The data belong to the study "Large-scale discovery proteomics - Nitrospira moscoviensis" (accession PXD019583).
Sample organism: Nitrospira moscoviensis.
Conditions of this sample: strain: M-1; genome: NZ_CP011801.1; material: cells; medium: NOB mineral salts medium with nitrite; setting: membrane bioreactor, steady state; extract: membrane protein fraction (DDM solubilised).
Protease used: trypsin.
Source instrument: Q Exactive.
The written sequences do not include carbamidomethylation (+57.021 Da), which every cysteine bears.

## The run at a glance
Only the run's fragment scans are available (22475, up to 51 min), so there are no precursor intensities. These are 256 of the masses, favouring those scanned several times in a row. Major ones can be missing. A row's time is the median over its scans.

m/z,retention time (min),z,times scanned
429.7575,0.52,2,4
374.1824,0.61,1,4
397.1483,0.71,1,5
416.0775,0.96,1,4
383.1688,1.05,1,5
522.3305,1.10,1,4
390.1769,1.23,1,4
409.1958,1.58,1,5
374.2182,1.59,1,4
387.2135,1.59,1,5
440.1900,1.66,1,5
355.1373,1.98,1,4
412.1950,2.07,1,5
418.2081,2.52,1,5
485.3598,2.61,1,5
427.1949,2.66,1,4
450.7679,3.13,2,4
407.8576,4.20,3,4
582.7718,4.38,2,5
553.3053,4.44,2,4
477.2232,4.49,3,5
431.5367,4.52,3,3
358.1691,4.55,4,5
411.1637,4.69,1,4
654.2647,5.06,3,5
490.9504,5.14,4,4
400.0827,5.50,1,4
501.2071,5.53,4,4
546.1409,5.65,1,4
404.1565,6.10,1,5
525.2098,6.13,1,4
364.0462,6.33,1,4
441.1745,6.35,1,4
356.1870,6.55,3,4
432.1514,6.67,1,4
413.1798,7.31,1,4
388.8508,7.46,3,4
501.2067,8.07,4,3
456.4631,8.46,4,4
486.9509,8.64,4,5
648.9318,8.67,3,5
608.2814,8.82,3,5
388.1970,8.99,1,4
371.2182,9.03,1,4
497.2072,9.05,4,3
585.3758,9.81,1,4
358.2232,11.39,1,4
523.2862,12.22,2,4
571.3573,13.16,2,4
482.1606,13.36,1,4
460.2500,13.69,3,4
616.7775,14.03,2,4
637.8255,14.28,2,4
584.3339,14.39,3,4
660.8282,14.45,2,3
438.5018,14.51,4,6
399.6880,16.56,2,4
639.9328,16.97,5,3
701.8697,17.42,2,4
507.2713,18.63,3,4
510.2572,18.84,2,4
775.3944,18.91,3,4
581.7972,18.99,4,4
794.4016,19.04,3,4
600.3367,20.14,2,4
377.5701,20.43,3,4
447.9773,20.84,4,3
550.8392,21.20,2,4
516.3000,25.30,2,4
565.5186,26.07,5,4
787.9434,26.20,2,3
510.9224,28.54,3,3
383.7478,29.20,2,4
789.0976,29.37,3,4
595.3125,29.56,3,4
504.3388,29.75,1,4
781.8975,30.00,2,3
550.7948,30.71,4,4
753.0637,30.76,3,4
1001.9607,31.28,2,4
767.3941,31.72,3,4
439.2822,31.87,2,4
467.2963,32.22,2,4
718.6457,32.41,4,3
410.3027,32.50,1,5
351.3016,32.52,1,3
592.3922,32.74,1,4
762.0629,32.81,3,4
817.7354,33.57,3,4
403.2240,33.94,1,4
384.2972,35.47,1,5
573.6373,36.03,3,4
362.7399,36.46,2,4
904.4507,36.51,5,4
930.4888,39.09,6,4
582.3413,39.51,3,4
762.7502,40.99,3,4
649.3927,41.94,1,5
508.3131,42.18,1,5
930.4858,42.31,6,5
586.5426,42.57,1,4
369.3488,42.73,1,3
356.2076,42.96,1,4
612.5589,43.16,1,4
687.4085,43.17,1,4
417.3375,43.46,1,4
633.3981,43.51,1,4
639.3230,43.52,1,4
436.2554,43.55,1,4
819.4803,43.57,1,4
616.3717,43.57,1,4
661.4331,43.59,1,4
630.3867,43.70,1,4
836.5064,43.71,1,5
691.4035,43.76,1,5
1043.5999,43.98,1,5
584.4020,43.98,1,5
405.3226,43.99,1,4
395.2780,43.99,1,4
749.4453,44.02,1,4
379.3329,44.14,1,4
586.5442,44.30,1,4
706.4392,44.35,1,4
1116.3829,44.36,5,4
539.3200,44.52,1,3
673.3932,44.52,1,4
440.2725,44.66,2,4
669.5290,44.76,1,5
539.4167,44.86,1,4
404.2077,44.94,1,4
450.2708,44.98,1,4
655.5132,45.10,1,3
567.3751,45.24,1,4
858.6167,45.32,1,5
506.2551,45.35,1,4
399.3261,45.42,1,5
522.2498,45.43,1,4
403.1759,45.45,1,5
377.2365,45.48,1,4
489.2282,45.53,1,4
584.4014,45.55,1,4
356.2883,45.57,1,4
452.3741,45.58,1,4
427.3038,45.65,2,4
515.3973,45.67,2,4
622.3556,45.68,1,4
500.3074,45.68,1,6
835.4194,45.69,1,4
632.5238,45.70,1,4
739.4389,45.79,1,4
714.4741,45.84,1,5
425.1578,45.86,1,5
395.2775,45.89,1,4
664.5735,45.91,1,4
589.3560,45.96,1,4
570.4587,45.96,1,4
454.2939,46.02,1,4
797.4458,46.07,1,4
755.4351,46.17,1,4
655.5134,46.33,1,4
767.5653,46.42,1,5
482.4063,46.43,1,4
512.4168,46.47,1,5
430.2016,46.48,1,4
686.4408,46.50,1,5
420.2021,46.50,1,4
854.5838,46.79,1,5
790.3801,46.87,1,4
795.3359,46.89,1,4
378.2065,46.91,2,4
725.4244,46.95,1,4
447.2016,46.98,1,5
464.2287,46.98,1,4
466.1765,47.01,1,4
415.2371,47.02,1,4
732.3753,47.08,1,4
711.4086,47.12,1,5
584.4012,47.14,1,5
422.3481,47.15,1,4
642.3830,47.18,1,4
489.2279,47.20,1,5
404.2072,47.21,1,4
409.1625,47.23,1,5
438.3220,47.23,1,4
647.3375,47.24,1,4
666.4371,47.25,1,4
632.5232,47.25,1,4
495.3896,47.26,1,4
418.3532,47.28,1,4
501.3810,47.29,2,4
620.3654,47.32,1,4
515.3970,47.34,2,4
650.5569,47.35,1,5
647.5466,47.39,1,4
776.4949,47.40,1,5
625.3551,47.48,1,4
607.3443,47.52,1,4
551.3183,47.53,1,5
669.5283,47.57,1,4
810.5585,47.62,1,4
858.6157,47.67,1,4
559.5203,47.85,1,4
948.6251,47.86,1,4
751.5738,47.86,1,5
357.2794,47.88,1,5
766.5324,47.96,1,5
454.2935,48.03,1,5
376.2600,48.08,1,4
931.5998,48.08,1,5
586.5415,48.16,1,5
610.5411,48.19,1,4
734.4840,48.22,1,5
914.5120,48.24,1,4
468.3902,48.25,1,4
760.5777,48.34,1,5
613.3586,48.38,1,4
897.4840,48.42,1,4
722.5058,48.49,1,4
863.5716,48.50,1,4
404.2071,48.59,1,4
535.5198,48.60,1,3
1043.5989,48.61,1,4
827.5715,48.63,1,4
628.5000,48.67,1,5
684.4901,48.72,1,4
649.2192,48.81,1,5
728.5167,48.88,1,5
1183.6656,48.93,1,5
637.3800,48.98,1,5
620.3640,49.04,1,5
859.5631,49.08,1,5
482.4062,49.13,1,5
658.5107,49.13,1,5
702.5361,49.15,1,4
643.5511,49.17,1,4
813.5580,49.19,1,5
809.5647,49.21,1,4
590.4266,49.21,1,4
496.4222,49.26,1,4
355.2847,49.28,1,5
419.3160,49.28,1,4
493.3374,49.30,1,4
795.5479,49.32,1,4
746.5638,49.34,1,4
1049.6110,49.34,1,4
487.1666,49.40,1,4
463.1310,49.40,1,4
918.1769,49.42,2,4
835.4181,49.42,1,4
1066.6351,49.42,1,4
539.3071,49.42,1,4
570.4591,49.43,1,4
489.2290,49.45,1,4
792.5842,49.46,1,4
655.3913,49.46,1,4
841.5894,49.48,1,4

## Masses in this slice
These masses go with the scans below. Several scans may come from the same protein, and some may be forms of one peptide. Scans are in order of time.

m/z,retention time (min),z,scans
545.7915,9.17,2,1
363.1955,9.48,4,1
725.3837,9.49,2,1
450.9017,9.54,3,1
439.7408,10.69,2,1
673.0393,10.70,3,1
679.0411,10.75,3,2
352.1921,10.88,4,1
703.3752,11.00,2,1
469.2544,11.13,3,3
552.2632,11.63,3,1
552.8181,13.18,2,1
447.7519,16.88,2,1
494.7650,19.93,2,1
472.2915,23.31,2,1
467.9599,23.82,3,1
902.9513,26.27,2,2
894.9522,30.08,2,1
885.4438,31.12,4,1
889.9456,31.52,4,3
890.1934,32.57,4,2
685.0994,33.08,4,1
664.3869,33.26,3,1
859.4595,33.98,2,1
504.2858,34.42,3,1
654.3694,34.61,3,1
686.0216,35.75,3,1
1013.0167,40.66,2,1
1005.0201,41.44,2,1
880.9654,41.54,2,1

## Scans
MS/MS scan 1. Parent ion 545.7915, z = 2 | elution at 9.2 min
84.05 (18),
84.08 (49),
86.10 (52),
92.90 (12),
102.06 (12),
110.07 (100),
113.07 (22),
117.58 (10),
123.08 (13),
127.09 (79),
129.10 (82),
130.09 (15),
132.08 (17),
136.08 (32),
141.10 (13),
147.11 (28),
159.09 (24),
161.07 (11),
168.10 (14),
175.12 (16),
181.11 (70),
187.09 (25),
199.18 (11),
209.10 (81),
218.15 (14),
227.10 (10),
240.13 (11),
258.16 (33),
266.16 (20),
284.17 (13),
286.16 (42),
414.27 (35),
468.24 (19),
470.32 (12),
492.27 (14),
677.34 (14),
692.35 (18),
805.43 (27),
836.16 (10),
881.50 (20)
Potential peptides: {"VWLAEAHHK": 0.90}
Protein: Uncharacterized protein (NITMOv2_0210, A0A0K2G711)
Peak identities:
imm H: 110.07
y1-H2O: 129.10
imm L/I: 86.10
imm K-NH3: 84.08
b2: 286.16
a2: 258.16
y1: 147.11
y7: 805.43
imm W: 159.09
y2-H2O: 266.16
imm E-H2O: 84.05
y6: 692.35
y1-NH3: 130.09
y4: 492.27
y2: 284.17
imm E: 102.06

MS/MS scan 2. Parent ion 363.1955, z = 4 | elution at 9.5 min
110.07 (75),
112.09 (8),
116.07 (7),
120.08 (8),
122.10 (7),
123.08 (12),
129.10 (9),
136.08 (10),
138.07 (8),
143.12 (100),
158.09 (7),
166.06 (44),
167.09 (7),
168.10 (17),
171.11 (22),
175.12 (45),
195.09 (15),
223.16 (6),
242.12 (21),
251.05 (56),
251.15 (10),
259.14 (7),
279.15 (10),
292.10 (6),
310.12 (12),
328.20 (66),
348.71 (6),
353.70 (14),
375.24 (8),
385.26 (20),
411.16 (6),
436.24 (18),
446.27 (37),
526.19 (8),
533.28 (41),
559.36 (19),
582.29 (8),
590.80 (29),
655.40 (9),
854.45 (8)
Potential peptides: {"VAVDGHTDNRPIR": 0.99}
Protein: Putative Outer membrane protein, OmpA/MotB family (NITMOv2_0198, A0A0K2G6R5)
Peak identities:
a2: 143.12
imm H: 110.07
y5++: 328.20
y1: 175.12
y9++: 533.28
y10++: 590.80
b2: 171.11
y3: 385.26
y7++: 436.24
int. GH: 195.09
int. DGH: 310.12
y5: 655.40
y7-NH3: 854.45
imm R-NH3: 112.09
y10-NH3++: 582.29
int. GH-CO: 167.09
y1-NH3: 158.09
int. DGHT: 411.16

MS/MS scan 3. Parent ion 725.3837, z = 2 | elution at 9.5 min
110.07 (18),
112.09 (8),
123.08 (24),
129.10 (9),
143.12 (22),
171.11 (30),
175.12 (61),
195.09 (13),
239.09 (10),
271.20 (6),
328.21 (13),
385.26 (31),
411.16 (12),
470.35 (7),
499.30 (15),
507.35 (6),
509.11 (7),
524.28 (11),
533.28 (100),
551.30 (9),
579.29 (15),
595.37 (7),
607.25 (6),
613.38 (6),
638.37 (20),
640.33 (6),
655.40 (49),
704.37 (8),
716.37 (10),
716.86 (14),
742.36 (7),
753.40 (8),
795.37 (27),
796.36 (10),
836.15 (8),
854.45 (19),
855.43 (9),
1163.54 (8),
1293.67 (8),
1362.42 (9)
Same neutral mass as scan 2, in a different charge state and at about the same time. Shared peaks include that scan's b2, y1, y3, y5 and y9++.
Potential peptides: {"VAVDGHTDNRPIR": 0.99}
Protein: Putative Outer membrane protein, OmpA/MotB family (NITMOv2_0198, A0A0K2G6R5)
Peak identities:
y9++: 533.28
y1: 175.12
y5: 655.40
y3: 385.26
b2: 171.11
b8: 795.37
a2: 143.12
y5-NH3: 638.37
y7-NH3: 854.45
imm H: 110.07
b6: 579.29
p-NH3++: 716.86
int. GH: 195.09
int. DGHT: 411.16
y9-H2O++: 524.28
p-H2O++: 716.37
a6: 551.30
y6-NH3: 753.40
imm R-NH3: 112.09
y11++: 640.33

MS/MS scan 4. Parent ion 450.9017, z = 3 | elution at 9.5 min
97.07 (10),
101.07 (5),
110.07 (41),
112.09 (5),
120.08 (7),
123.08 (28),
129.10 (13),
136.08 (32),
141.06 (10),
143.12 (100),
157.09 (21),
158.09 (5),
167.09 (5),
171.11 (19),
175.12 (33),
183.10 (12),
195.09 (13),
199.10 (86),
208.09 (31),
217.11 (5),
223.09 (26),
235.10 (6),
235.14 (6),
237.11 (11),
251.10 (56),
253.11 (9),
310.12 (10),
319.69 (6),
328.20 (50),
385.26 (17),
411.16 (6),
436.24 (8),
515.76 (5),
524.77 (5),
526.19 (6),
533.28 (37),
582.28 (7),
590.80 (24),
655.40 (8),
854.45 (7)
Relative to scan 3, the neutral mass is about 99.07 Da lighter. The peaks in common include that scan's y1, y3, y5 and y9++. Moved by the same mass, divided by the ion's charge: that scan's y11++ to 590.80 (y10++ here).
Potential peptides: {"AVDGHTDNRPIR": 0.99}
Protein: Putative Outer membrane protein, OmpA/MotB family (NITMOv2_0198, A0A0K2G6R5)
Peak identities:
a2: 143.12
y5++: 328.20
imm H: 110.07
y9++: 533.28
y1: 175.12
y10++: 590.80
b2: 171.11
y3: 385.26
int. GH: 195.09
int. DGH: 310.12
y5: 655.40
y7++: 436.24
y10-NH3++: 582.28
y7-NH3: 854.45
int. DGHT: 411.16
y5-NH3++: 319.69
int. GH-CO: 167.09
y9-NH3++: 524.77
y1-NH3: 158.09
imm R-NH3: 112.09

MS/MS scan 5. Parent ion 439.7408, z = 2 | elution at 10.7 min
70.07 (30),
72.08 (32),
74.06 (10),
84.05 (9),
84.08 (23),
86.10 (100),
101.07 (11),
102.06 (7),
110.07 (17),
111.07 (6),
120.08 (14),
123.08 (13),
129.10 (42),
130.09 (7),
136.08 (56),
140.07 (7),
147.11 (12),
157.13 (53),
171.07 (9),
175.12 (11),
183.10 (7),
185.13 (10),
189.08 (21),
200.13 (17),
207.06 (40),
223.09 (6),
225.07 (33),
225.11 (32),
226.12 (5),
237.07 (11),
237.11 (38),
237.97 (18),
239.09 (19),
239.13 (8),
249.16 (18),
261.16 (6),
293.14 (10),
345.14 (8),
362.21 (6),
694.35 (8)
Potential peptides: {"AIAGGFTNK": 0.99}
Protein: Uncharacterized protein (NITMOv2_0210, A0A0K2G711)
Peak identities:
imm L/I: 86.10
a2: 157.13
y1-H2O: 129.10
imm K-NH3: 84.08
imm F: 120.08
y1: 147.11
imm T: 74.06
b2: 185.13
y7: 694.35
y1-NH3: 130.09
y3: 362.21
y2: 261.16

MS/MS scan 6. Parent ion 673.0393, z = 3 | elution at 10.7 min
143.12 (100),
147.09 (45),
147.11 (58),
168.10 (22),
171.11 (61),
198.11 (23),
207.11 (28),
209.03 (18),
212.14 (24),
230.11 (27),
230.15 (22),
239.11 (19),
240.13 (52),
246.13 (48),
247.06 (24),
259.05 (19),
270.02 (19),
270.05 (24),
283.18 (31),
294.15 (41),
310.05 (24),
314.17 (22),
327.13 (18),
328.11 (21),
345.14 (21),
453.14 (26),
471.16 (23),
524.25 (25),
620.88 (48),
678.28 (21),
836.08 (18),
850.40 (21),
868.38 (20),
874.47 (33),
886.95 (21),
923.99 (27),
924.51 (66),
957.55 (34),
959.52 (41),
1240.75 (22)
Potential peptides: {"VAVD[Dehydrated]GHTDNRPIRSELKK": 0.15, "VAVDGHTD[Dehydrated]NRPIRSELKK": 0.15}
Too few site-determining ions to place the modification firmly.
Protein: Putative Outer membrane protein, OmpA/MotB family (NITMOv2_0198, A0A0K2G6R5), if the peptide is right
Peak identities for the leading candidate:
a2: 143.12
b2: 171.11
y1: 147.11
y10++: 620.88
y17++: 959.52
y15++: 874.47
y16++: 923.99
b10++: 524.25
y10: 1240.75

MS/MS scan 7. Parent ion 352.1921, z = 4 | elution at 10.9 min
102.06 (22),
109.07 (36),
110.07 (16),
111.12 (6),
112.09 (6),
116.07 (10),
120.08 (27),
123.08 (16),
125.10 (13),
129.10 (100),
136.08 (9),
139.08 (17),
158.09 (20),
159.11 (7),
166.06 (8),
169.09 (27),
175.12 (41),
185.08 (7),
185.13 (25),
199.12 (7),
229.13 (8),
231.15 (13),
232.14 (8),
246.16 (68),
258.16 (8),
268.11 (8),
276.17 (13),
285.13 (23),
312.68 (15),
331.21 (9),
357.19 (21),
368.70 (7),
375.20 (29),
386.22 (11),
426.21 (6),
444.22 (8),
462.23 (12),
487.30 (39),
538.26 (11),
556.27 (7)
Potential peptides: {"KFPSNKELSEAR": 0.90}
Protein: Putative Outer membrane protein, OmpA/MotB family (NITMOv2_0198, A0A0K2G6R5)
Peak identities:
y2: 246.16
y1: 175.12
y3: 375.20
imm F: 120.08
imm E: 102.06
y3-H2O: 357.19
y1-NH3: 158.09
b2: 276.17
y4: 462.23
y2-NH3: 229.13
b2-H2O: 258.16
y4-H2O: 444.22
int. PSNKE: 556.27
imm R-NH3: 112.09

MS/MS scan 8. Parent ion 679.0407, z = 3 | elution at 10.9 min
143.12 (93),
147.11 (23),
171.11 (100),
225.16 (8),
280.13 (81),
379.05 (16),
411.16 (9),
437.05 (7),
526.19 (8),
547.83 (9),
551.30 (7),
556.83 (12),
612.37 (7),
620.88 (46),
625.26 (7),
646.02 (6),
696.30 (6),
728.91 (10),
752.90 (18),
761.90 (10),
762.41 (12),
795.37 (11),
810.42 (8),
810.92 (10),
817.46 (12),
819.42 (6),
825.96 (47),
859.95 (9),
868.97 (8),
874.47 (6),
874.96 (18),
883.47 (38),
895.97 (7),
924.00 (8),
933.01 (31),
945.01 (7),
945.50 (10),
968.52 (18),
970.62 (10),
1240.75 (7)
Compared with scan 2, this peptide measures about 585.35 Da heavier. Recurring here: that scan's b2. Moved by the same mass, divided by the ion's charge: scan 2's y3 to 970.62 (y8 here), y5 to 1240.75 (y10 here), y5++ to 620.88 (y10++ here), y7++ to 728.91 (y12++ here), y9++ to 825.96 (y14++ here).
Potential peptides: {"VAVDGHTDNRPIRSELKK": 0.90}
Protein: Putative Outer membrane protein, OmpA/MotB family (NITMOv2_0198, A0A0K2G6R5)
Peak identities:
b2: 171.11
a2: 143.12
y14++: 825.96
y10++: 620.88
y15++: 883.47
y16++: 933.01
y1: 147.11
y17++: 968.52
y15-NH3++: 874.96
b8: 795.37
y12++: 728.91
y8: 970.62
int. DGHT: 411.16
y16-H2O++: 924.00
y10-NH3++: 612.37
y10: 1240.75
b17++: 945.01
y17+++: 646.02
y15-H2O++: 874.47

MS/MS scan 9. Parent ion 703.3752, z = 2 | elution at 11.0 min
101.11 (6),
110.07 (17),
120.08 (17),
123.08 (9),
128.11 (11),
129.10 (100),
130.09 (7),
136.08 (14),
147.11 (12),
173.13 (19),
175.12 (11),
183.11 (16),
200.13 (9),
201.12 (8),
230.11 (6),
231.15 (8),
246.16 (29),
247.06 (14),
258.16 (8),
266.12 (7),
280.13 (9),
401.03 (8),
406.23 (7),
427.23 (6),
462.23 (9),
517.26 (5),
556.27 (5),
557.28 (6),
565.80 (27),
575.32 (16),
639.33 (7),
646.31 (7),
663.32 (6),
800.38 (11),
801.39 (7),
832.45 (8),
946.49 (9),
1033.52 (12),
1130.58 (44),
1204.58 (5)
Same neutral mass as scan 7, at another charge and at about the same time. The peaks in common include that scan's y1, y2 and y4.
Potential peptides: {"KFPSNKELSEAR": 0.99}
Protein: Putative Outer membrane protein, OmpA/MotB family (NITMOv2_0198, A0A0K2G6R5)
Peak identities:
y10: 1130.58
y2: 246.16
y10++: 565.80
imm F: 120.08
y5: 575.32
y9: 1033.52
y1: 175.12
y8: 946.49
y4: 462.23
y7: 832.45
b2-H2O: 258.16
y11++: 639.33
b5-NH3: 557.28
int. PSNK: 427.23
a1: 101.11
int. PSNKE: 556.27
y9++: 517.26

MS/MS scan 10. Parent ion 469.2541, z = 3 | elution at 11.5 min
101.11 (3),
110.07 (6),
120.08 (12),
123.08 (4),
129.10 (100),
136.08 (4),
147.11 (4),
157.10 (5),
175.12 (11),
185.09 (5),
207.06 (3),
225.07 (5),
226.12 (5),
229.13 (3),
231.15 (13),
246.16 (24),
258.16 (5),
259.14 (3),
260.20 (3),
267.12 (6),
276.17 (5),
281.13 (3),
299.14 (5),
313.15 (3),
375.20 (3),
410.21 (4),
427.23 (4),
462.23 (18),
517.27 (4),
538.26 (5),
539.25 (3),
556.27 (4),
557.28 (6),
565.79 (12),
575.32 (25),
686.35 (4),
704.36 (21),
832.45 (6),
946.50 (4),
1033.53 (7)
The same neutral mass as scan 7, at another charge. The peaks in common include that scan's b2, y1, y2, y3 and y4.
Potential peptides: {"KFPSNKELSEAR": 0.99}
Protein: Putative Outer membrane protein, OmpA/MotB family (NITMOv2_0198, A0A0K2G6R5)
Peak identities:
y5: 575.32
y2: 246.16
y6: 704.36
y4: 462.23
y10++: 565.79
imm F: 120.08
y1: 175.12
y9: 1033.53
y7: 832.45
b2-H2O: 258.16
int. PS: 185.09
b2: 276.17
int. PSN: 299.14
int. PS-CO: 157.10
y9++: 517.27
y8: 946.50
int. PSNK: 427.23
y6-H2O: 686.35
int. PSNKE: 556.27
y2-NH3: 229.13
b2-NH3: 259.14
int. PSN-H2O: 281.13
a1: 101.11
y3: 375.20

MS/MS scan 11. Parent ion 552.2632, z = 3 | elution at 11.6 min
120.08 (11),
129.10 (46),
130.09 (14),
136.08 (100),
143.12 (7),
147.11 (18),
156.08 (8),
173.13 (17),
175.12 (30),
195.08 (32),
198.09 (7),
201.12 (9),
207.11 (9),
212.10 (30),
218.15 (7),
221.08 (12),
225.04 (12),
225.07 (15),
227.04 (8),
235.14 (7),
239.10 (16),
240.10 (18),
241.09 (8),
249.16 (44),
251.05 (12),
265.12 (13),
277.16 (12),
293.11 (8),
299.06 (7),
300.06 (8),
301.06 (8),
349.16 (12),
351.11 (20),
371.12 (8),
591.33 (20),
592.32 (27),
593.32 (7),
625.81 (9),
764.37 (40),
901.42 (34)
Potential peptides: {"IYEPNHHGDAAFQR": 0.90}
Protein: Putative Cytochrome c (NITMOv2_1146, A0A0K2GAE6)
Peak identities:
imm Y: 136.08
a2: 249.16
y7: 764.37
y8: 901.42
y1: 175.12
int. PN: 212.10
y5: 592.32
int. YE-CO: 265.12
int. PNH: 349.16
b2: 277.16
imm F: 120.08
int. YE: 293.11

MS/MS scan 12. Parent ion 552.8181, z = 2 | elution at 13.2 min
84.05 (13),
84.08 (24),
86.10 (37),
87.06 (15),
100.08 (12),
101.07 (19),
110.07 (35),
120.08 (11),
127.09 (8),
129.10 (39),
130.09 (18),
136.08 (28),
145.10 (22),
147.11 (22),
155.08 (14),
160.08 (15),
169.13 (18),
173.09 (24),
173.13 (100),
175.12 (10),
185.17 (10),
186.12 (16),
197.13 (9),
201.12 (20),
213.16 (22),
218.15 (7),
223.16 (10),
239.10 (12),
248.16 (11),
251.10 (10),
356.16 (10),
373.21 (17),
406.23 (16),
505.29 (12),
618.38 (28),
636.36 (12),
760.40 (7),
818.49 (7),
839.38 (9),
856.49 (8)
Potential peptides: {"ATNSIIVSATK": 0.99}
Protein: Putative general secretion pathway protein D (NITMOv2_4575, A0A0K2GJ26)
Peak identities:
y1-H2O: 129.10
imm L/I: 86.10
y6: 618.38
b2: 173.09
imm K-NH3: 84.08
a2: 145.10
y1: 147.11
y1-NH3: 130.09
y4: 406.23
imm N: 87.06
b2-H2O: 155.08
y5: 505.29
y2: 248.16
b4-H2O: 356.16
y8: 818.49

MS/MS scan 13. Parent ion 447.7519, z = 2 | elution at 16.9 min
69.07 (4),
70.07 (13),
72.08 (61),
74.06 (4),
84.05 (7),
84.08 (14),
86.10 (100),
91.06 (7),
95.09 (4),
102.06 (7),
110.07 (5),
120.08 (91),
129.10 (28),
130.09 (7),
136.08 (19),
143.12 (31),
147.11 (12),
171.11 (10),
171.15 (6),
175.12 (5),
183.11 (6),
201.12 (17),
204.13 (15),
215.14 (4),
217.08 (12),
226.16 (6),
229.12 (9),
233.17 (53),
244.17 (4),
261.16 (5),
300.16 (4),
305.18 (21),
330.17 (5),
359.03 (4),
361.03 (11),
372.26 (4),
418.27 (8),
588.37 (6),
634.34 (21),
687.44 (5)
Potential peptides: {"FISELTGK": 0.99}
Protein: Putative general secretion pathway protein D (NITMOv2_4575, A0A0K2GJ26)
Peak identities:
imm L/I: 86.10
imm F: 120.08
a2: 233.17
y1-H2O: 129.10
y3: 305.18
y6: 634.34
y4-NH3++: 201.12
y2: 204.13
imm K-NH3: 84.08
int. SE: 217.08
y1: 147.11
y4: 418.27
imm E-H2O: 84.05
y1-NH3: 130.09
imm E: 102.06
int. ISE: 330.17
b2: 261.16
int. LT: 215.14
imm T: 74.06

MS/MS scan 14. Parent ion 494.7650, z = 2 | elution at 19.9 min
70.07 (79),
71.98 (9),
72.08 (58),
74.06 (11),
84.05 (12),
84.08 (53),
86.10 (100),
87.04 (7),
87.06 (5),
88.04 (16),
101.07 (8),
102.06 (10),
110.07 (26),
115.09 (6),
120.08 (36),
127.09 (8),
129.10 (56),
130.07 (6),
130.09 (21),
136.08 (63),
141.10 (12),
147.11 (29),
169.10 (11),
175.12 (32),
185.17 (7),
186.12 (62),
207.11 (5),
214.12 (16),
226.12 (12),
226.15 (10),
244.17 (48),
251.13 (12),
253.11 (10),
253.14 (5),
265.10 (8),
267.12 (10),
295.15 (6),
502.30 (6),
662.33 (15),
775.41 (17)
Potential peptides: {"NVLCVIDR": 0.99}
Protein: Uncharacterized protein (NITMOv2_3785, A0A0K2GGW2)
Peak identities:
imm L/I: 86.10
a2: 186.12
imm V: 72.08
y1: 175.12
y6: 775.41
imm D: 88.04
b2: 214.12
y5: 662.33
y4: 502.30
a1: 87.06

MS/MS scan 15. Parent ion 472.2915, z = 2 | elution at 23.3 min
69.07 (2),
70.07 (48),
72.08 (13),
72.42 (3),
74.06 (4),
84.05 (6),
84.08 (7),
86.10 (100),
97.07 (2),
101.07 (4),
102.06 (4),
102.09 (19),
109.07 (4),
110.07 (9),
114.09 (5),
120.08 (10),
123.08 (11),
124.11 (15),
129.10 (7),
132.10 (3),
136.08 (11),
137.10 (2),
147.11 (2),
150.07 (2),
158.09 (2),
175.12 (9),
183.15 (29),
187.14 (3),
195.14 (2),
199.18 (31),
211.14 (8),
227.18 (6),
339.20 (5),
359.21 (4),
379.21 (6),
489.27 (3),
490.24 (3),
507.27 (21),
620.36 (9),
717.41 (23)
Potential peptides: {"IIPIQFGR": 0.99}
Protein: Serine aminopeptidase S33 domain-containing protein (NITMOv2_4550, A0A0K2GJ96)
Peak identities:
imm L/I: 86.10
imm P: 70.07
a2: 199.18
int. IP-CO: 183.15
y6: 717.41
y4: 507.27
imm F: 120.08
y5: 620.36
y1: 175.12
int. IP: 211.14
b2: 227.18
imm Q-NH3: 84.05
y3: 379.21
int. PIQ: 339.20
imm Q: 101.07
y6++: 359.21
y4-NH3: 490.24
y1-NH3: 158.09

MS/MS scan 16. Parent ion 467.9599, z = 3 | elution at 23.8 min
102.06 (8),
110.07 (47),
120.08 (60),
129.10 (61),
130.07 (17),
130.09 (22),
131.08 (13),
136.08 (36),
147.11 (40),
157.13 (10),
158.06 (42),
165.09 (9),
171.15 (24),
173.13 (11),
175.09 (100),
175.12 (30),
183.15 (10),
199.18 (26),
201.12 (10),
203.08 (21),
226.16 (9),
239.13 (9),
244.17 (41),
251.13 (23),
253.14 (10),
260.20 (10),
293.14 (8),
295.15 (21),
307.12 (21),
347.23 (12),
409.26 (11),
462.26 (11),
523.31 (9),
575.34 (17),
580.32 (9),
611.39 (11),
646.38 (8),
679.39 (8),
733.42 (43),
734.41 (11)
Potential peptides: {"LIDRLPHLSLPK": 0.90}
Protein: Serine aminopeptidase S33 domain-containing protein (NITMOv2_4550, A0A0K2GJ96)
Peak identities:
y1-H2O: 129.10
imm H: 110.07
y2: 244.17
y1: 147.11
a2: 199.18
y1-NH3: 130.09
b5: 611.39
y2-H2O: 226.16
b9++: 523.31

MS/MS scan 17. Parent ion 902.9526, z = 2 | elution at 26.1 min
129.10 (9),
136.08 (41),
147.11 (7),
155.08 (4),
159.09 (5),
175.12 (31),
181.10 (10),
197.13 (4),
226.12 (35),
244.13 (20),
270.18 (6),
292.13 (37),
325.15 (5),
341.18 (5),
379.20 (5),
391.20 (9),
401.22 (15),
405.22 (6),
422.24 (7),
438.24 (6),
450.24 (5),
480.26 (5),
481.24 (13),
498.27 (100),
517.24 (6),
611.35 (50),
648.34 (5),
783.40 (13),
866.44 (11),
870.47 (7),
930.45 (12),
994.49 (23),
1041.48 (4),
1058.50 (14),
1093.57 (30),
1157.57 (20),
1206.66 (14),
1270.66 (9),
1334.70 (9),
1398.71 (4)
Potential peptides: {"GSVYQIVQM[Oxidation]GDLPPER": 0.99}
Protein: Putative general secretion pathway protein D (NITMOv2_4575, A0A0K2GJ26)
Peak identities:
y4: 498.27
y5: 611.35
imm Y: 136.08
int. YQ: 292.13
b3-H2O: 226.12
y1: 175.12
y10-CH4SO: 1093.57
y9-CH4SO: 994.49
y10: 1157.57
b3: 244.13
y3: 401.22
y11-CH4SO: 1206.66
y9: 1058.50
y7: 783.40
y4-NH3: 481.24
y8: 930.45
y8-CH4SO: 866.44
int. VYQ: 391.20
y11: 1270.66
int. YQI: 405.22
b5-H2O: 517.24
b6: 648.34
y4-H2O: 480.26
y9-NH3: 1041.48
y12: 1398.71

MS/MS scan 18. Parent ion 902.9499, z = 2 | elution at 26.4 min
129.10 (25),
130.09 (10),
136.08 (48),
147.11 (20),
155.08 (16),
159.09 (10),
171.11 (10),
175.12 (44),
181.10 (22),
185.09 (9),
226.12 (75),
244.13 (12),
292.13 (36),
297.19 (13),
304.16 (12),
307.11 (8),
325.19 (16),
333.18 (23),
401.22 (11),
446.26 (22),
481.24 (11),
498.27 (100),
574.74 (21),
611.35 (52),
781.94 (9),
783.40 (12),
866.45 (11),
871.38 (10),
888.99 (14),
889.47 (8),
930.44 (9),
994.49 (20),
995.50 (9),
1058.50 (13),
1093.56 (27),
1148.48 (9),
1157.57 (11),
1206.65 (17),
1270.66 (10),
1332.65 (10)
Same precursor as scan 17 and at about the same time. The peaks in common include that scan's y3, y4, y5, y7, y8, y9, y10 and y11.
Potential peptides: {"GSVYQIVQM[Oxidation]GDLPPER": 0.99}
Protein: Putative general secretion pathway protein D (NITMOv2_4575, A0A0K2GJ26)
Peak identities:
y4: 498.27
b3-H2O: 226.12
y5: 611.35
imm Y: 136.08
y1: 175.12
int. YQ: 292.13
y10-CH4SO: 1093.56
y11-CH4SO: 1206.65
y9: 1058.50
y7: 783.40
y2: 304.16
b3: 244.13
y4-NH3: 481.24
y3: 401.22
y10: 1157.57
y8-CH4SO: 866.45
y11: 1270.66
y8: 930.44

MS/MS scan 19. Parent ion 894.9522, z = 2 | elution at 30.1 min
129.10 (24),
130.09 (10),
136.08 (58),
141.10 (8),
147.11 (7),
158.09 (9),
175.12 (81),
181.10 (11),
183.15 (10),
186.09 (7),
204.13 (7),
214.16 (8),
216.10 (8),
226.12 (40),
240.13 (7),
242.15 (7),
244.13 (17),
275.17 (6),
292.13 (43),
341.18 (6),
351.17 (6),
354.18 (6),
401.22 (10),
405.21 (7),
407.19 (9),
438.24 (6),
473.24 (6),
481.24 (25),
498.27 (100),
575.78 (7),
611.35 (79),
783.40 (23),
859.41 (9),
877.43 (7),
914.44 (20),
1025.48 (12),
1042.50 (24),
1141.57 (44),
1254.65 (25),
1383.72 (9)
Against scan 18, the neutral mass is about 16.00 Da lighter. Shared peaks include scan 18's b3, y1, y3, y4, y5 and y7. Moved by the same mass: scan 18's y8 to 914.44, y9 to 1042.50, y10 to 1141.57, y11 to 1254.65.
Potential peptides: {"GSVYQIVQMGDLPPER": 0.99}
Protein: Putative general secretion pathway protein D (NITMOv2_4575, A0A0K2GJ26)
Peak identities:
y4: 498.27
y1: 175.12
y5: 611.35
imm Y: 136.08
y10: 1141.57
int. YQ: 292.13
b3-H2O: 226.12
y4-NH3: 481.24
y11: 1254.65
y9: 1042.50
y7: 783.40
y8: 914.44
b3: 244.13
y9-NH3: 1025.48
y3: 401.22
b4: 407.19
y1-NH3: 158.09
int. QI-CO: 214.16
int. QI: 242.15
int. YQI: 405.21

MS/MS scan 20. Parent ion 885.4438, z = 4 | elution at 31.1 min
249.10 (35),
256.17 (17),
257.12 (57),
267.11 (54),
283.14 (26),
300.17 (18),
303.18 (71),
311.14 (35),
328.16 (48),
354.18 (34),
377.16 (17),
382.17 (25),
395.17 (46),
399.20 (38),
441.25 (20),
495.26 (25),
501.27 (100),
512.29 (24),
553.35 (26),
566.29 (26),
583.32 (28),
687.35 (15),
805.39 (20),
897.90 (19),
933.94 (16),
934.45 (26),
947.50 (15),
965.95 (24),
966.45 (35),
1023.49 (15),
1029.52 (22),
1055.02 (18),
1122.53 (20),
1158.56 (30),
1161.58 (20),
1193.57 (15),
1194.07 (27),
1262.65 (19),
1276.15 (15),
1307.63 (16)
Potential peptides: {"AANAALALTEGGLAAAEIHGYAD[Dehydrated]TRPVM[Oxidation]ANTTDAGR": 0.30, "AANAALALTEGGLAAAEIHGYADT[Dehydrated]RPVM[Oxidation]ANTTDAGR": 0.05}
Too few site-determining ions to place the modification firmly.
Protein: Putative Outer membrane protein, OmpA/MotB family (NITMOv2_0198, A0A0K2G6R5), if the peptide is right
Peak identities for the leading candidate:
y3: 303.18
b3: 257.12
b4: 328.16
b5: 399.20
y18++ M+1: 966.45
b4-NH3: 311.14
b7: 583.32
y23++ M+1: 1194.07
b7-NH3: 566.29
b6-NH3: 495.26
b5-NH3: 382.17
b6: 512.29
y18++: 965.95
y8: 805.39
y21++: 1122.53
y23-CH4SO++: 1161.58
a4: 300.17
int. AAL: 256.17
y23++: 1193.57
b12-NH3: 1023.49

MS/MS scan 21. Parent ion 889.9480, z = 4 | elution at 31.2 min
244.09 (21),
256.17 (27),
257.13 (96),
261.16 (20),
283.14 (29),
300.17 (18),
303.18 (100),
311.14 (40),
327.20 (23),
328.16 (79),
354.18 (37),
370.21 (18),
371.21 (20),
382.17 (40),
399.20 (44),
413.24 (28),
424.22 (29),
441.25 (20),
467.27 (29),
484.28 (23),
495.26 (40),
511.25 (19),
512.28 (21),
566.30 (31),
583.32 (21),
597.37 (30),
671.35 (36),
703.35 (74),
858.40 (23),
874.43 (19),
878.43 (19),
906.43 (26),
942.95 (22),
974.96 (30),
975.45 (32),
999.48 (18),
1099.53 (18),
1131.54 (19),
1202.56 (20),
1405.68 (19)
Potential peptides: {"AANAALALTEGGLAAAEIHGYADTRPVM[Oxidation]ANTTDAGR": 0.90}
Protein: Putative Outer membrane protein, OmpA/MotB family (NITMOv2_0198, A0A0K2G6R5)
Peak identities:
y3: 303.18
b3: 257.13
b4: 328.16
y13++: 703.35
b5: 399.20
b6-NH3: 495.26
b4-NH3: 311.14
b5-NH3: 382.17
y13-CH4SO++: 671.35
b7-NH3: 566.30
y18++: 974.96
int. AAL: 256.17
y17++: 906.43
int. AALA: 327.20
y18-CH4SO++: 942.95
b7: 583.32
b6: 512.28
int. EGG: 244.09
y23++: 1202.56
a5: 371.21
y21++: 1131.54
y17-CH4SO++: 874.43
y13: 1405.68
y21-CH4SO++: 1099.53
a4: 300.17
int. NAAL: 370.21

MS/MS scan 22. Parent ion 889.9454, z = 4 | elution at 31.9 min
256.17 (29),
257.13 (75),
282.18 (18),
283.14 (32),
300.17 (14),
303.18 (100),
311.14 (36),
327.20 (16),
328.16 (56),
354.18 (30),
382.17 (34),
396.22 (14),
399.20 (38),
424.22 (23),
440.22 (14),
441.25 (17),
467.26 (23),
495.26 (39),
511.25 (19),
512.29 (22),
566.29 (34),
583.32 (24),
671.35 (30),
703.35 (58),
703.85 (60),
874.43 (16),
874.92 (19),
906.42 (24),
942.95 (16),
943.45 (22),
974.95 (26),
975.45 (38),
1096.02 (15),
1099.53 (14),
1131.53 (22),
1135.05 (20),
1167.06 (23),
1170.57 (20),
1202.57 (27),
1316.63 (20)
Same precursor as scan 21. Shared peaks include scan 21's b6, b7, y3, y13++, y17++, y18++, y21++ and y23++.
Potential peptides: {"AANAALALTEGGLAAAEIHGYADTRPVM[Oxidation]ANTTDAGR": 0.90}
Protein: Putative Outer membrane protein, OmpA/MotB family (NITMOv2_0198, A0A0K2G6R5)
Peak identities:
y3: 303.18
b3: 257.13
y13++ M+1: 703.85
y13++: 703.35
b4: 328.16
b6-NH3: 495.26
b5: 399.20
y18++ M+1: 975.45
b4-NH3: 311.14
b5-NH3: 382.17
b7-NH3: 566.29
y13-CH4SO++: 671.35
int. AAL: 256.17
y23++: 1202.57
y18++: 974.95
b7: 583.32
y17++: 906.42
y22++: 1167.06
b6: 512.29
y21++: 1131.53
y18-CH4SO++ M+1: 943.45
y23-CH4SO++: 1170.57
y22-CH4SO++: 1135.05
y17-CH4SO++ M+1: 874.92
y18-CH4SO++: 942.95
int. AALA: 327.20
y17-CH4SO++: 874.43
y20++: 1096.02
y21-CH4SO++: 1099.53
a4: 300.17

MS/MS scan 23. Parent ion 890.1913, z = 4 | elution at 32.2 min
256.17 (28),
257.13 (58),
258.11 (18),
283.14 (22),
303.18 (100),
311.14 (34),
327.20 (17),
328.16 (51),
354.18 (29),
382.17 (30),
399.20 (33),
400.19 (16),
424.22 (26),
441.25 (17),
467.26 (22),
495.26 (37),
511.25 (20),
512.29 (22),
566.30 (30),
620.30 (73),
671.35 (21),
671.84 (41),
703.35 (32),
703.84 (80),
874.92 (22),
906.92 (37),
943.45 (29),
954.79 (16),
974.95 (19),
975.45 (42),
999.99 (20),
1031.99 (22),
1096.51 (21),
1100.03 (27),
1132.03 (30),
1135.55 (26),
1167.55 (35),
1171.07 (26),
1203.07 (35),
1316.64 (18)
Relative to scan 21, the neutral mass is about 0.97 Da heavier. The peaks in common include scan 21's b3, b4, b5, b6 and y3. Moved by the same mass, divided by the ion's charge: that scan's y13++ to 703.84, y17++ to 906.92, y18++ to 975.45, y21++ to 1132.03, y23++ to 1203.07.
Potential peptides: {"AANAALALTEGGLAAAEIHGYADTRPVM[Oxidation]AN[Deamidated]TTDAGR": 0.85}
Protein: Putative Outer membrane protein, OmpA/MotB family (NITMOv2_0198, A0A0K2G6R5)
Peak identities:
y3: 303.18
y13++: 703.84
y6: 620.30
b3: 257.13
b4: 328.16
y18++: 975.45
y13-CH4SO++: 671.84
b6-NH3: 495.26
y17++: 906.92
y23++: 1203.07
y22++: 1167.55
b4-NH3: 311.14
b5: 399.20
b7-NH3: 566.30
y21++: 1132.03
b5-NH3: 382.17
y18-CH4SO++: 943.45
int. AAL: 256.17
y21-CH4SO++: 1100.03
y23-CH4SO++: 1171.07
y22-CH4SO++: 1135.55
y19++: 1031.99
y17-CH4SO++: 874.92
b6: 512.29
y20++: 1096.51
y19-CH4SO++: 999.99
y26++: 1316.64
int. AALA: 327.20
y28+++: 954.79

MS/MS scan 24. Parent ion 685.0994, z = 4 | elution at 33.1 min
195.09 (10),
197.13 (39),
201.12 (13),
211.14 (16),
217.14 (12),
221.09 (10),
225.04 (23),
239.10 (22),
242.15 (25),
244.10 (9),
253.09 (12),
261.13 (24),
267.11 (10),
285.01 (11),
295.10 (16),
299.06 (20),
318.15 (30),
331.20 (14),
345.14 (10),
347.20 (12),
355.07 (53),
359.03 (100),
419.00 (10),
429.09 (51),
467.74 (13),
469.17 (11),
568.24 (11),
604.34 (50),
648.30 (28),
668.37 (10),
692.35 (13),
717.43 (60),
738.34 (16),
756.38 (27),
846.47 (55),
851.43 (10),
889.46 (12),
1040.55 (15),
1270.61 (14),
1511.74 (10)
Potential peptides: {"LM[Oxidation]GIVSEHDLLGALDDGHELGTVTAR with an M+2 precursor": 0.90}
Protein: CBS domain-containing protein (NITMOv2_3859, A0A0K2GH30)
Peak identities:
y7: 717.43
y8: 846.47
y6: 604.34
b2-CH4SO: 197.13
b3: 318.15
y15++: 756.38
int. LGA: 242.15
b2: 261.13
y10: 1040.55
y12: 1270.61
y13++: 692.35
y3: 347.20
int. SEHD: 469.17
y15: 1511.74

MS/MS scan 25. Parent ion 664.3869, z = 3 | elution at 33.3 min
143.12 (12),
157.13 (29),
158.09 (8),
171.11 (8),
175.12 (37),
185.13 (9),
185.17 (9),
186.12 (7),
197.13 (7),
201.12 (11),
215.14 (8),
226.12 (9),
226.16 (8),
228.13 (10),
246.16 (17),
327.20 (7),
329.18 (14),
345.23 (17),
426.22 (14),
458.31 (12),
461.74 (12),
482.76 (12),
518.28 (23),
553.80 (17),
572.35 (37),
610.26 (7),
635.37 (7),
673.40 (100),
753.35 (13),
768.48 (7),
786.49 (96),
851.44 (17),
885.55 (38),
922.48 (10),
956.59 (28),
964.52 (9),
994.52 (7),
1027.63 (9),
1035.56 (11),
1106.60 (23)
Potential peptides: {"LKHANATDLAAVLTNLVAR": 0.99}
Protein: Putative general secretion pathway protein D (NITMOv2_4575, A0A0K2GJ26)
Peak identities:
y6: 673.40
y7: 786.49
y8: 885.55
y1: 175.12
y5: 572.35
int. LA-CO: 157.13
y9: 956.59
b11: 1106.60
b10++: 518.28
b11++: 553.80
y3: 345.23
b8: 851.44
y2: 246.16
b8++: 426.22
int. LTN: 329.18
y4: 458.31
int. AV-CO: 143.12
b9++: 482.76
b10: 1035.56
int. NL: 228.13
b9: 964.52
int. LA: 185.13
y10: 1027.63
int. AV: 171.11
y1-NH3: 158.09
int. LT: 215.14
b6: 635.37
int. LT-H2O: 197.13
int. NLV: 327.20
y7-H2O: 768.48

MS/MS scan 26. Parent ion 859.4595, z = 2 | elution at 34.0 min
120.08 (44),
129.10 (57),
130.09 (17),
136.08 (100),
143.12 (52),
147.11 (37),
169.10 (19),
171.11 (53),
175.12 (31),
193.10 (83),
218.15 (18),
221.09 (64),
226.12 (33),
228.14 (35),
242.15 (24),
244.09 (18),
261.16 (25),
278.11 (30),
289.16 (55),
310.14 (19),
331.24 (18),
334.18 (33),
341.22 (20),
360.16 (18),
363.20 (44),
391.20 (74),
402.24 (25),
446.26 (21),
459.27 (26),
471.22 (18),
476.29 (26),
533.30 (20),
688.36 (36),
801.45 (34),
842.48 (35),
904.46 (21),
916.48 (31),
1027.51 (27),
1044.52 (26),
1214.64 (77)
Potential peptides: {"GYLGIGIQDLNQDLAK": 0.99}
Protein: Putative periplasmic serine endoprotease DegP-like (NITMOv2_0222, A0A0K2G6R1)
Peak identities:
imm Y: 136.08
a2: 193.10
y11: 1214.64
b4: 391.20
b2: 221.09
y1-H2O: 129.10
int. LG: 171.11
int. LG-CO: 143.12
a4: 363.20
y1: 147.11
y6: 688.36
int. LN: 228.14
y7: 801.45
b3: 334.18
y8: 916.48
y9-NH3: 1027.51
int. IQ: 242.15
y4: 446.26
int. LGIG: 341.22
y2: 218.15
int. QDLN: 471.22
int. QD: 244.09
y3: 331.24
y1-NH3: 130.09

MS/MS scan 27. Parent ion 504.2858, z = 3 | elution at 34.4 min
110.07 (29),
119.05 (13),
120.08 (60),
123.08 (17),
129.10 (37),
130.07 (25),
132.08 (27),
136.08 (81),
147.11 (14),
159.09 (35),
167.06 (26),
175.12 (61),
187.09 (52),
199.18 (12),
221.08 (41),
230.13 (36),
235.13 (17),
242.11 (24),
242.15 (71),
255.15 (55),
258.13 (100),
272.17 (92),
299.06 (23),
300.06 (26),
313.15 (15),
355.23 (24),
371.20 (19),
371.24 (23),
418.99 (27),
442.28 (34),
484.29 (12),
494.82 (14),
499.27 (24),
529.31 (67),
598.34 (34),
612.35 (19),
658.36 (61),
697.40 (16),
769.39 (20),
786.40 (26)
Potential peptides: {"AWIQLLQESAVPR": 0.99}
Protein: Outer membrane lipoprotein BamD-like domain-containing protein (NITMOv2_2231, A0A0K2GDF4)
Peak identities:
b2: 258.13
y2: 272.17
int. IQ: 242.15
y5: 529.31
y6: 658.36
y1: 175.12
y2-NH3: 255.15
a2: 230.13
imm W: 159.09
y4: 442.28
y7: 786.40
int. IQL: 355.23
b4: 499.27
y3: 371.24
y7-NH3: 769.39
b5: 612.35
b3: 371.20

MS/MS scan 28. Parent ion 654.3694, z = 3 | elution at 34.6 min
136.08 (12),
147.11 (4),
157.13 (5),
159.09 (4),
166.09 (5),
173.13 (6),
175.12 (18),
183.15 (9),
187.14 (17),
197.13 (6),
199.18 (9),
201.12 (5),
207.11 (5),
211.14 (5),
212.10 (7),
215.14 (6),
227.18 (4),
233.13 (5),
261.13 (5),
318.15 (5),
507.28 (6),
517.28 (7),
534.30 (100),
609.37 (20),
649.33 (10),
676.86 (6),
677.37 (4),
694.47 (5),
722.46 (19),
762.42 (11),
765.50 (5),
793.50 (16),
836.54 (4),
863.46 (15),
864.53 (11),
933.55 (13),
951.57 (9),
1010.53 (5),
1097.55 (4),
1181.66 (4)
Potential peptides: {"ERPILLAASFTIDPYVR": 0.99}
Protein: Uncharacterized protein (NITMOv2_0210, A0A0K2G711)
Peak identities:
y4: 534.30
b5: 609.37
b6: 722.46
y1: 175.12
int. TI-CO: 187.14
b7: 793.50
y7: 863.46
b9-H2O: 933.55
imm Y: 136.08
y6: 762.42
b8: 864.53
y5: 649.33
int. IL-CO: 199.18
b9: 951.57
int. PI-CO: 183.15
y4-NH3: 517.28
y12++: 676.86
int. TI-H2O: 197.13
int. TI: 215.14
int. PY: 261.13
y8: 1010.53
a7: 765.50
int. PI: 211.14
int. PY-CO: 233.13
int. IL: 227.18
y9: 1097.55
b11-H2O: 1181.66

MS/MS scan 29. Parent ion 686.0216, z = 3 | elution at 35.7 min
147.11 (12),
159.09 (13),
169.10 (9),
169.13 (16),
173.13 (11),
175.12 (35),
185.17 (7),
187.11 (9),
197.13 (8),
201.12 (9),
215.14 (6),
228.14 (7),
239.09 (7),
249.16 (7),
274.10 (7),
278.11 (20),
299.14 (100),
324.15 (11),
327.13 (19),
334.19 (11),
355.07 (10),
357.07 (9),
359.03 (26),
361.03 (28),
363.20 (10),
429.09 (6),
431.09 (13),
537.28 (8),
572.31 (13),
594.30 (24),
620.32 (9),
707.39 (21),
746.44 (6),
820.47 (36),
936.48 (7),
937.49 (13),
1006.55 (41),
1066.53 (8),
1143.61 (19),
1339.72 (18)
Potential peptides: {"YYYGGLPVHWLLGAQYR": 0.99}
Protein: Serine aminopeptidase S33 domain-containing protein (NITMOv2_4550, A0A0K2GJ96)
Peak identities:
a2: 299.14
y8: 1006.55
y7: 820.47
y1: 175.12
y5: 594.30
y6: 707.39
int. YGG: 278.11
b2: 327.13
y9: 1143.61
y11: 1339.72
int. PV-CO: 169.13
y9++: 572.31
imm W: 159.09
int. HW: 324.15
int. PVH: 334.19
y4: 537.28
int. PV: 197.13
int. GGL: 228.14
int. PVHWLL: 746.44

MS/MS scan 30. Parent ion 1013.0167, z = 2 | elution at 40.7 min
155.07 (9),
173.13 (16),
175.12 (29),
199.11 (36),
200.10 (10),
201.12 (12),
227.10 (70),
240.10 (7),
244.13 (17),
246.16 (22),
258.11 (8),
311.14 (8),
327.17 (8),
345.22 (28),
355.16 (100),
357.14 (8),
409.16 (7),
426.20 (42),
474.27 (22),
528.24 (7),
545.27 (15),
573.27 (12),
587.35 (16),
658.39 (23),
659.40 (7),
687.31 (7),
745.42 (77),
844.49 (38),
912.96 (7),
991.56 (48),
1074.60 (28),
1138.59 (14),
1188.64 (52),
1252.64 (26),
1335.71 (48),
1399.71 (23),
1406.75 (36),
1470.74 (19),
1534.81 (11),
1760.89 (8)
Potential peptides: {"VTPEQAFNM[Oxidation]FVSALEVAR": 0.99}
Protein: Putative general secretion pathway protein D (NITMOv2_4575, A0A0K2GJ26)
Peak identities:
int. PEQ: 355.16
y7: 745.42
int. PE: 227.10
y11-CH4SO: 1188.64
y12-CH4SO: 1335.71
y9: 991.56
int. PEQA: 426.20
y8: 844.49
y13-CH4SO: 1406.75
int. TP: 199.11
y1: 175.12
y3: 345.22
y10-CH4SO: 1074.60
y11: 1252.64
y12: 1399.71
y6: 658.39
y4: 474.27
y2: 246.16
y13: 1470.74
y5: 587.35
a2: 173.13
y10: 1138.59
int. PEQAF: 573.27
b2: 201.12
y14-CH4SO: 1534.81
int. QA: 200.10
int. EQ: 258.11
int. EQ-H2O: 240.10
int. PEQAFN: 687.31
y16++: 912.96
int. FNM[Oxidation]: 409.16

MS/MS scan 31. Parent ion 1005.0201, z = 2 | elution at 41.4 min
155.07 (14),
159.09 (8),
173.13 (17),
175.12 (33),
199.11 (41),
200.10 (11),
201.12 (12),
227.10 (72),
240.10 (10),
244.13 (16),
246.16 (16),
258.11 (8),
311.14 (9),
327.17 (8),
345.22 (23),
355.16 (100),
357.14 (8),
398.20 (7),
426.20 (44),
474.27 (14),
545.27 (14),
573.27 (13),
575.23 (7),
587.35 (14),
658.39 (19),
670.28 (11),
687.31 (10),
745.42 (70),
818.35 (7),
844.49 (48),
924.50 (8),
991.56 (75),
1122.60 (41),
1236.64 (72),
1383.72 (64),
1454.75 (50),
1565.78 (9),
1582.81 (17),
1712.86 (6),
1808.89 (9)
Relative to scan 30, the neutral mass is about 15.99 Da lighter. Shared peaks include scan 30's y2, y3, y4, y5, y6, y7, y8 and y9. Shifted by that mass: scan 30's y10 to 1122.60, y11 to 1236.64, y12 to 1383.72, y13 to 1454.75.
Potential peptides: {"VTPEQAFNMFVSALEVAR": 0.90}
Protein: Putative general secretion pathway protein D (NITMOv2_4575, A0A0K2GJ26)
Peak identities:
int. PEQ: 355.16
y9: 991.56
int. PE: 227.10
y11: 1236.64
y7: 745.42
y12: 1383.72
y13: 1454.75
y8: 844.49
int. PEQA: 426.20
y10: 1122.60
int. TP: 199.11
y1: 175.12
y3: 345.22
y6: 658.39
a2: 173.13
y14: 1582.81
y2: 246.16
y5: 587.35
y4: 474.27
int. PEQAF: 573.27
b2: 201.12
int. QA: 200.10
int. PEQAFN: 687.31
int. EQ-H2O: 240.10
y16: 1808.89
y14-NH3: 1565.78
int. EQ: 258.11

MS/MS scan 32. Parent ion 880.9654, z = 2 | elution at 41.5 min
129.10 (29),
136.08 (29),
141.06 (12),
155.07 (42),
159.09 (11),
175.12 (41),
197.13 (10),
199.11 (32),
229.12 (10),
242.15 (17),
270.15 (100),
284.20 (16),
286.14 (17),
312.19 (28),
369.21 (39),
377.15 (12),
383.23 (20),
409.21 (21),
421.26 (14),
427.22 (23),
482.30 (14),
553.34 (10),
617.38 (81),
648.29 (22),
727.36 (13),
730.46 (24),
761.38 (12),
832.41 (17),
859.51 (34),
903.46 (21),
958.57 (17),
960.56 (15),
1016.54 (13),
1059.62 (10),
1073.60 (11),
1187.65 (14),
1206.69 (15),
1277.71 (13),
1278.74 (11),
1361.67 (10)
Potential peptides: {"[Formyl]-IGLDFNDVEIPVFVR": 0.85}
Protein: Putative general secretion pathway protein D (NITMOv2_4575, A0A0K2GJ26)
Peak identities:
y5: 617.38
y1: 175.12
y7: 859.51
b2: 199.11
b3: 312.19
y6: 730.46
b4: 427.22
b4-H2O: 409.21
y8: 958.57
int. GLD: 286.14
a3: 284.20
y10: 1187.65
y3: 421.26
int. DFN: 377.15
y9: 1073.60

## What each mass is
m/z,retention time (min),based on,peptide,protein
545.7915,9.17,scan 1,VWLAEAHHK,Uncharacterized protein (A0A0K2G711)
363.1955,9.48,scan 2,VAVDGHTDNRPIR,"Putative Outer membrane protein, OmpA/MotB family (A0A0K2G6R5)"
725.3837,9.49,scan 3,VAVDGHTDNRPIR,"Putative Outer membrane protein, OmpA/MotB family (A0A0K2G6R5)"
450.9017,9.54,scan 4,AVDGHTDNRPIR,"Putative Outer membrane protein, OmpA/MotB family (A0A0K2G6R5)"
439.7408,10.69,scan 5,AIAGGFTNK,Uncharacterized protein (A0A0K2G711)
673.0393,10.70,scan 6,VAVD[Dehydrated]GHTDNRPIRSELKK (only a guess),"Putative Outer membrane protein, OmpA/MotB family (A0A0K2G6R5), if the peptide is right"
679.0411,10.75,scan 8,VAVDGHTDNRPIRSELKK,"Putative Outer membrane protein, OmpA/MotB family (A0A0K2G6R5)"
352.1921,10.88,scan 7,KFPSNKELSEAR,"Putative Outer membrane protein, OmpA/MotB family (A0A0K2G6R5)"
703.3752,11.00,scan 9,KFPSNKELSEAR,"Putative Outer membrane protein, OmpA/MotB family (A0A0K2G6R5)"
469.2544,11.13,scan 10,KFPSNKELSEAR,"Putative Outer membrane protein, OmpA/MotB family (A0A0K2G6R5)"
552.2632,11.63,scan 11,IYEPNHHGDAAFQR,Putative Cytochrome c (A0A0K2GAE6)
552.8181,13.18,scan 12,ATNSIIVSATK,Putative general secretion pathway protein D (A0A0K2GJ26)
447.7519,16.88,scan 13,FISELTGK,Putative general secretion pathway protein D (A0A0K2GJ26)
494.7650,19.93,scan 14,NVLCVIDR,Uncharacterized protein (A0A0K2GGW2)
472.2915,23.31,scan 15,IIPIQFGR,Serine aminopeptidase S33 domain-containing protein (A0A0K2GJ96)
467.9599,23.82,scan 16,LIDRLPHLSLPK,Serine aminopeptidase S33 domain-containing protein (A0A0K2GJ96)
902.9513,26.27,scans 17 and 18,GSVYQIVQM[Oxidation]GDLPPER,Putative general secretion pathway protein D (A0A0K2GJ26)
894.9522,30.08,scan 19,GSVYQIVQMGDLPPER,Putative general secretion pathway protein D (A0A0K2GJ26)
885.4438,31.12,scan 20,AANAALALTEGGLAAAEIHGYAD[Dehydrated]TRPVM[Oxidation]ANTTDAGR (only a guess),"Putative Outer membrane protein, OmpA/MotB family (A0A0K2G6R5), if the peptide is right"
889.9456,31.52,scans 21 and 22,AANAALALTEGGLAAAEIHGYADTRPVM[Oxidation]ANTTDAGR,"Putative Outer membrane protein, OmpA/MotB family (A0A0K2G6R5)"
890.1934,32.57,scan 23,AANAALALTEGGLAAAEIHGYADTRPVM[Oxidation]AN[Deamidated]TTDAGR,"Putative Outer membrane protein, OmpA/MotB family (A0A0K2G6R5)"
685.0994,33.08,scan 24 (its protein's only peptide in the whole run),LM[Oxidation]GIVSEHDLLGALDDGHELGTVTAR with an M+2 precursor,CBS domain-containing protein (A0A0K2GH30) (rests on one peptide)
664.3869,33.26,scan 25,LKHANATDLAAVLTNLVAR,Putative general secretion pathway protein D (A0A0K2GJ26)
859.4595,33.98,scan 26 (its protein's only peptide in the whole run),GYLGIGIQDLNQDLAK,Putative periplasmic serine endoprotease DegP-like (A0A0K2G6R1) (rests on one peptide)
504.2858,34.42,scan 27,AWIQLLQESAVPR,Outer membrane lipoprotein BamD-like domain-containing protein (A0A0K2GDF4)
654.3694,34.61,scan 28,ERPILLAASFTIDPYVR,Uncharacterized protein (A0A0K2G711)
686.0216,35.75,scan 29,YYYGGLPVHWLLGAQYR,Serine aminopeptidase S33 domain-containing protein (A0A0K2GJ96)
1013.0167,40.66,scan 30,VTPEQAFNM[Oxidation]FVSALEVAR,Putative general secretion pathway protein D (A0A0K2GJ26)
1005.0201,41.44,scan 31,VTPEQAFNMFVSALEVAR,Putative general secretion pathway protein D (A0A0K2GJ26)
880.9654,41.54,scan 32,[Formyl]-IGLDFNDVEIPVFVR,Putative general secretion pathway protein D (A0A0K2GJ26)

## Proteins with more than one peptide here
- Scans 1, 5 and 28: 3 peptides of Uncharacterized protein (NITMOv2_0210, A0A0K2G711). These scans cover residues 166-182 and 250-267 of its 381 residues.
- Scans 2, 3, 4, 7, 8, 9, 10, 21, 22 and 23: 5 peptides of Putative Outer membrane protein, OmpA/MotB family (NITMOv2_0198, A0A0K2G6R5). These scans cover residues 338-403 of its 415 residues. Scans 6 and 20 may belong here too.
- Scans 12, 13, 17, 18, 19, 25, 30, 31 and 32: 6 peptides of Putative general secretion pathway protein D (NITMOv2_4575, A0A0K2GJ26). These scans cover residues 88-110, 133-150, 157-172, 179-197 and 229-239 of its 567 residues.
- Scans 15, 16 and 29: 3 peptides of Serine aminopeptidase S33 domain-containing protein (NITMOv2_4550, A0A0K2GJ96). These scans cover residues 164-192 and 202-209 of its 254 residues.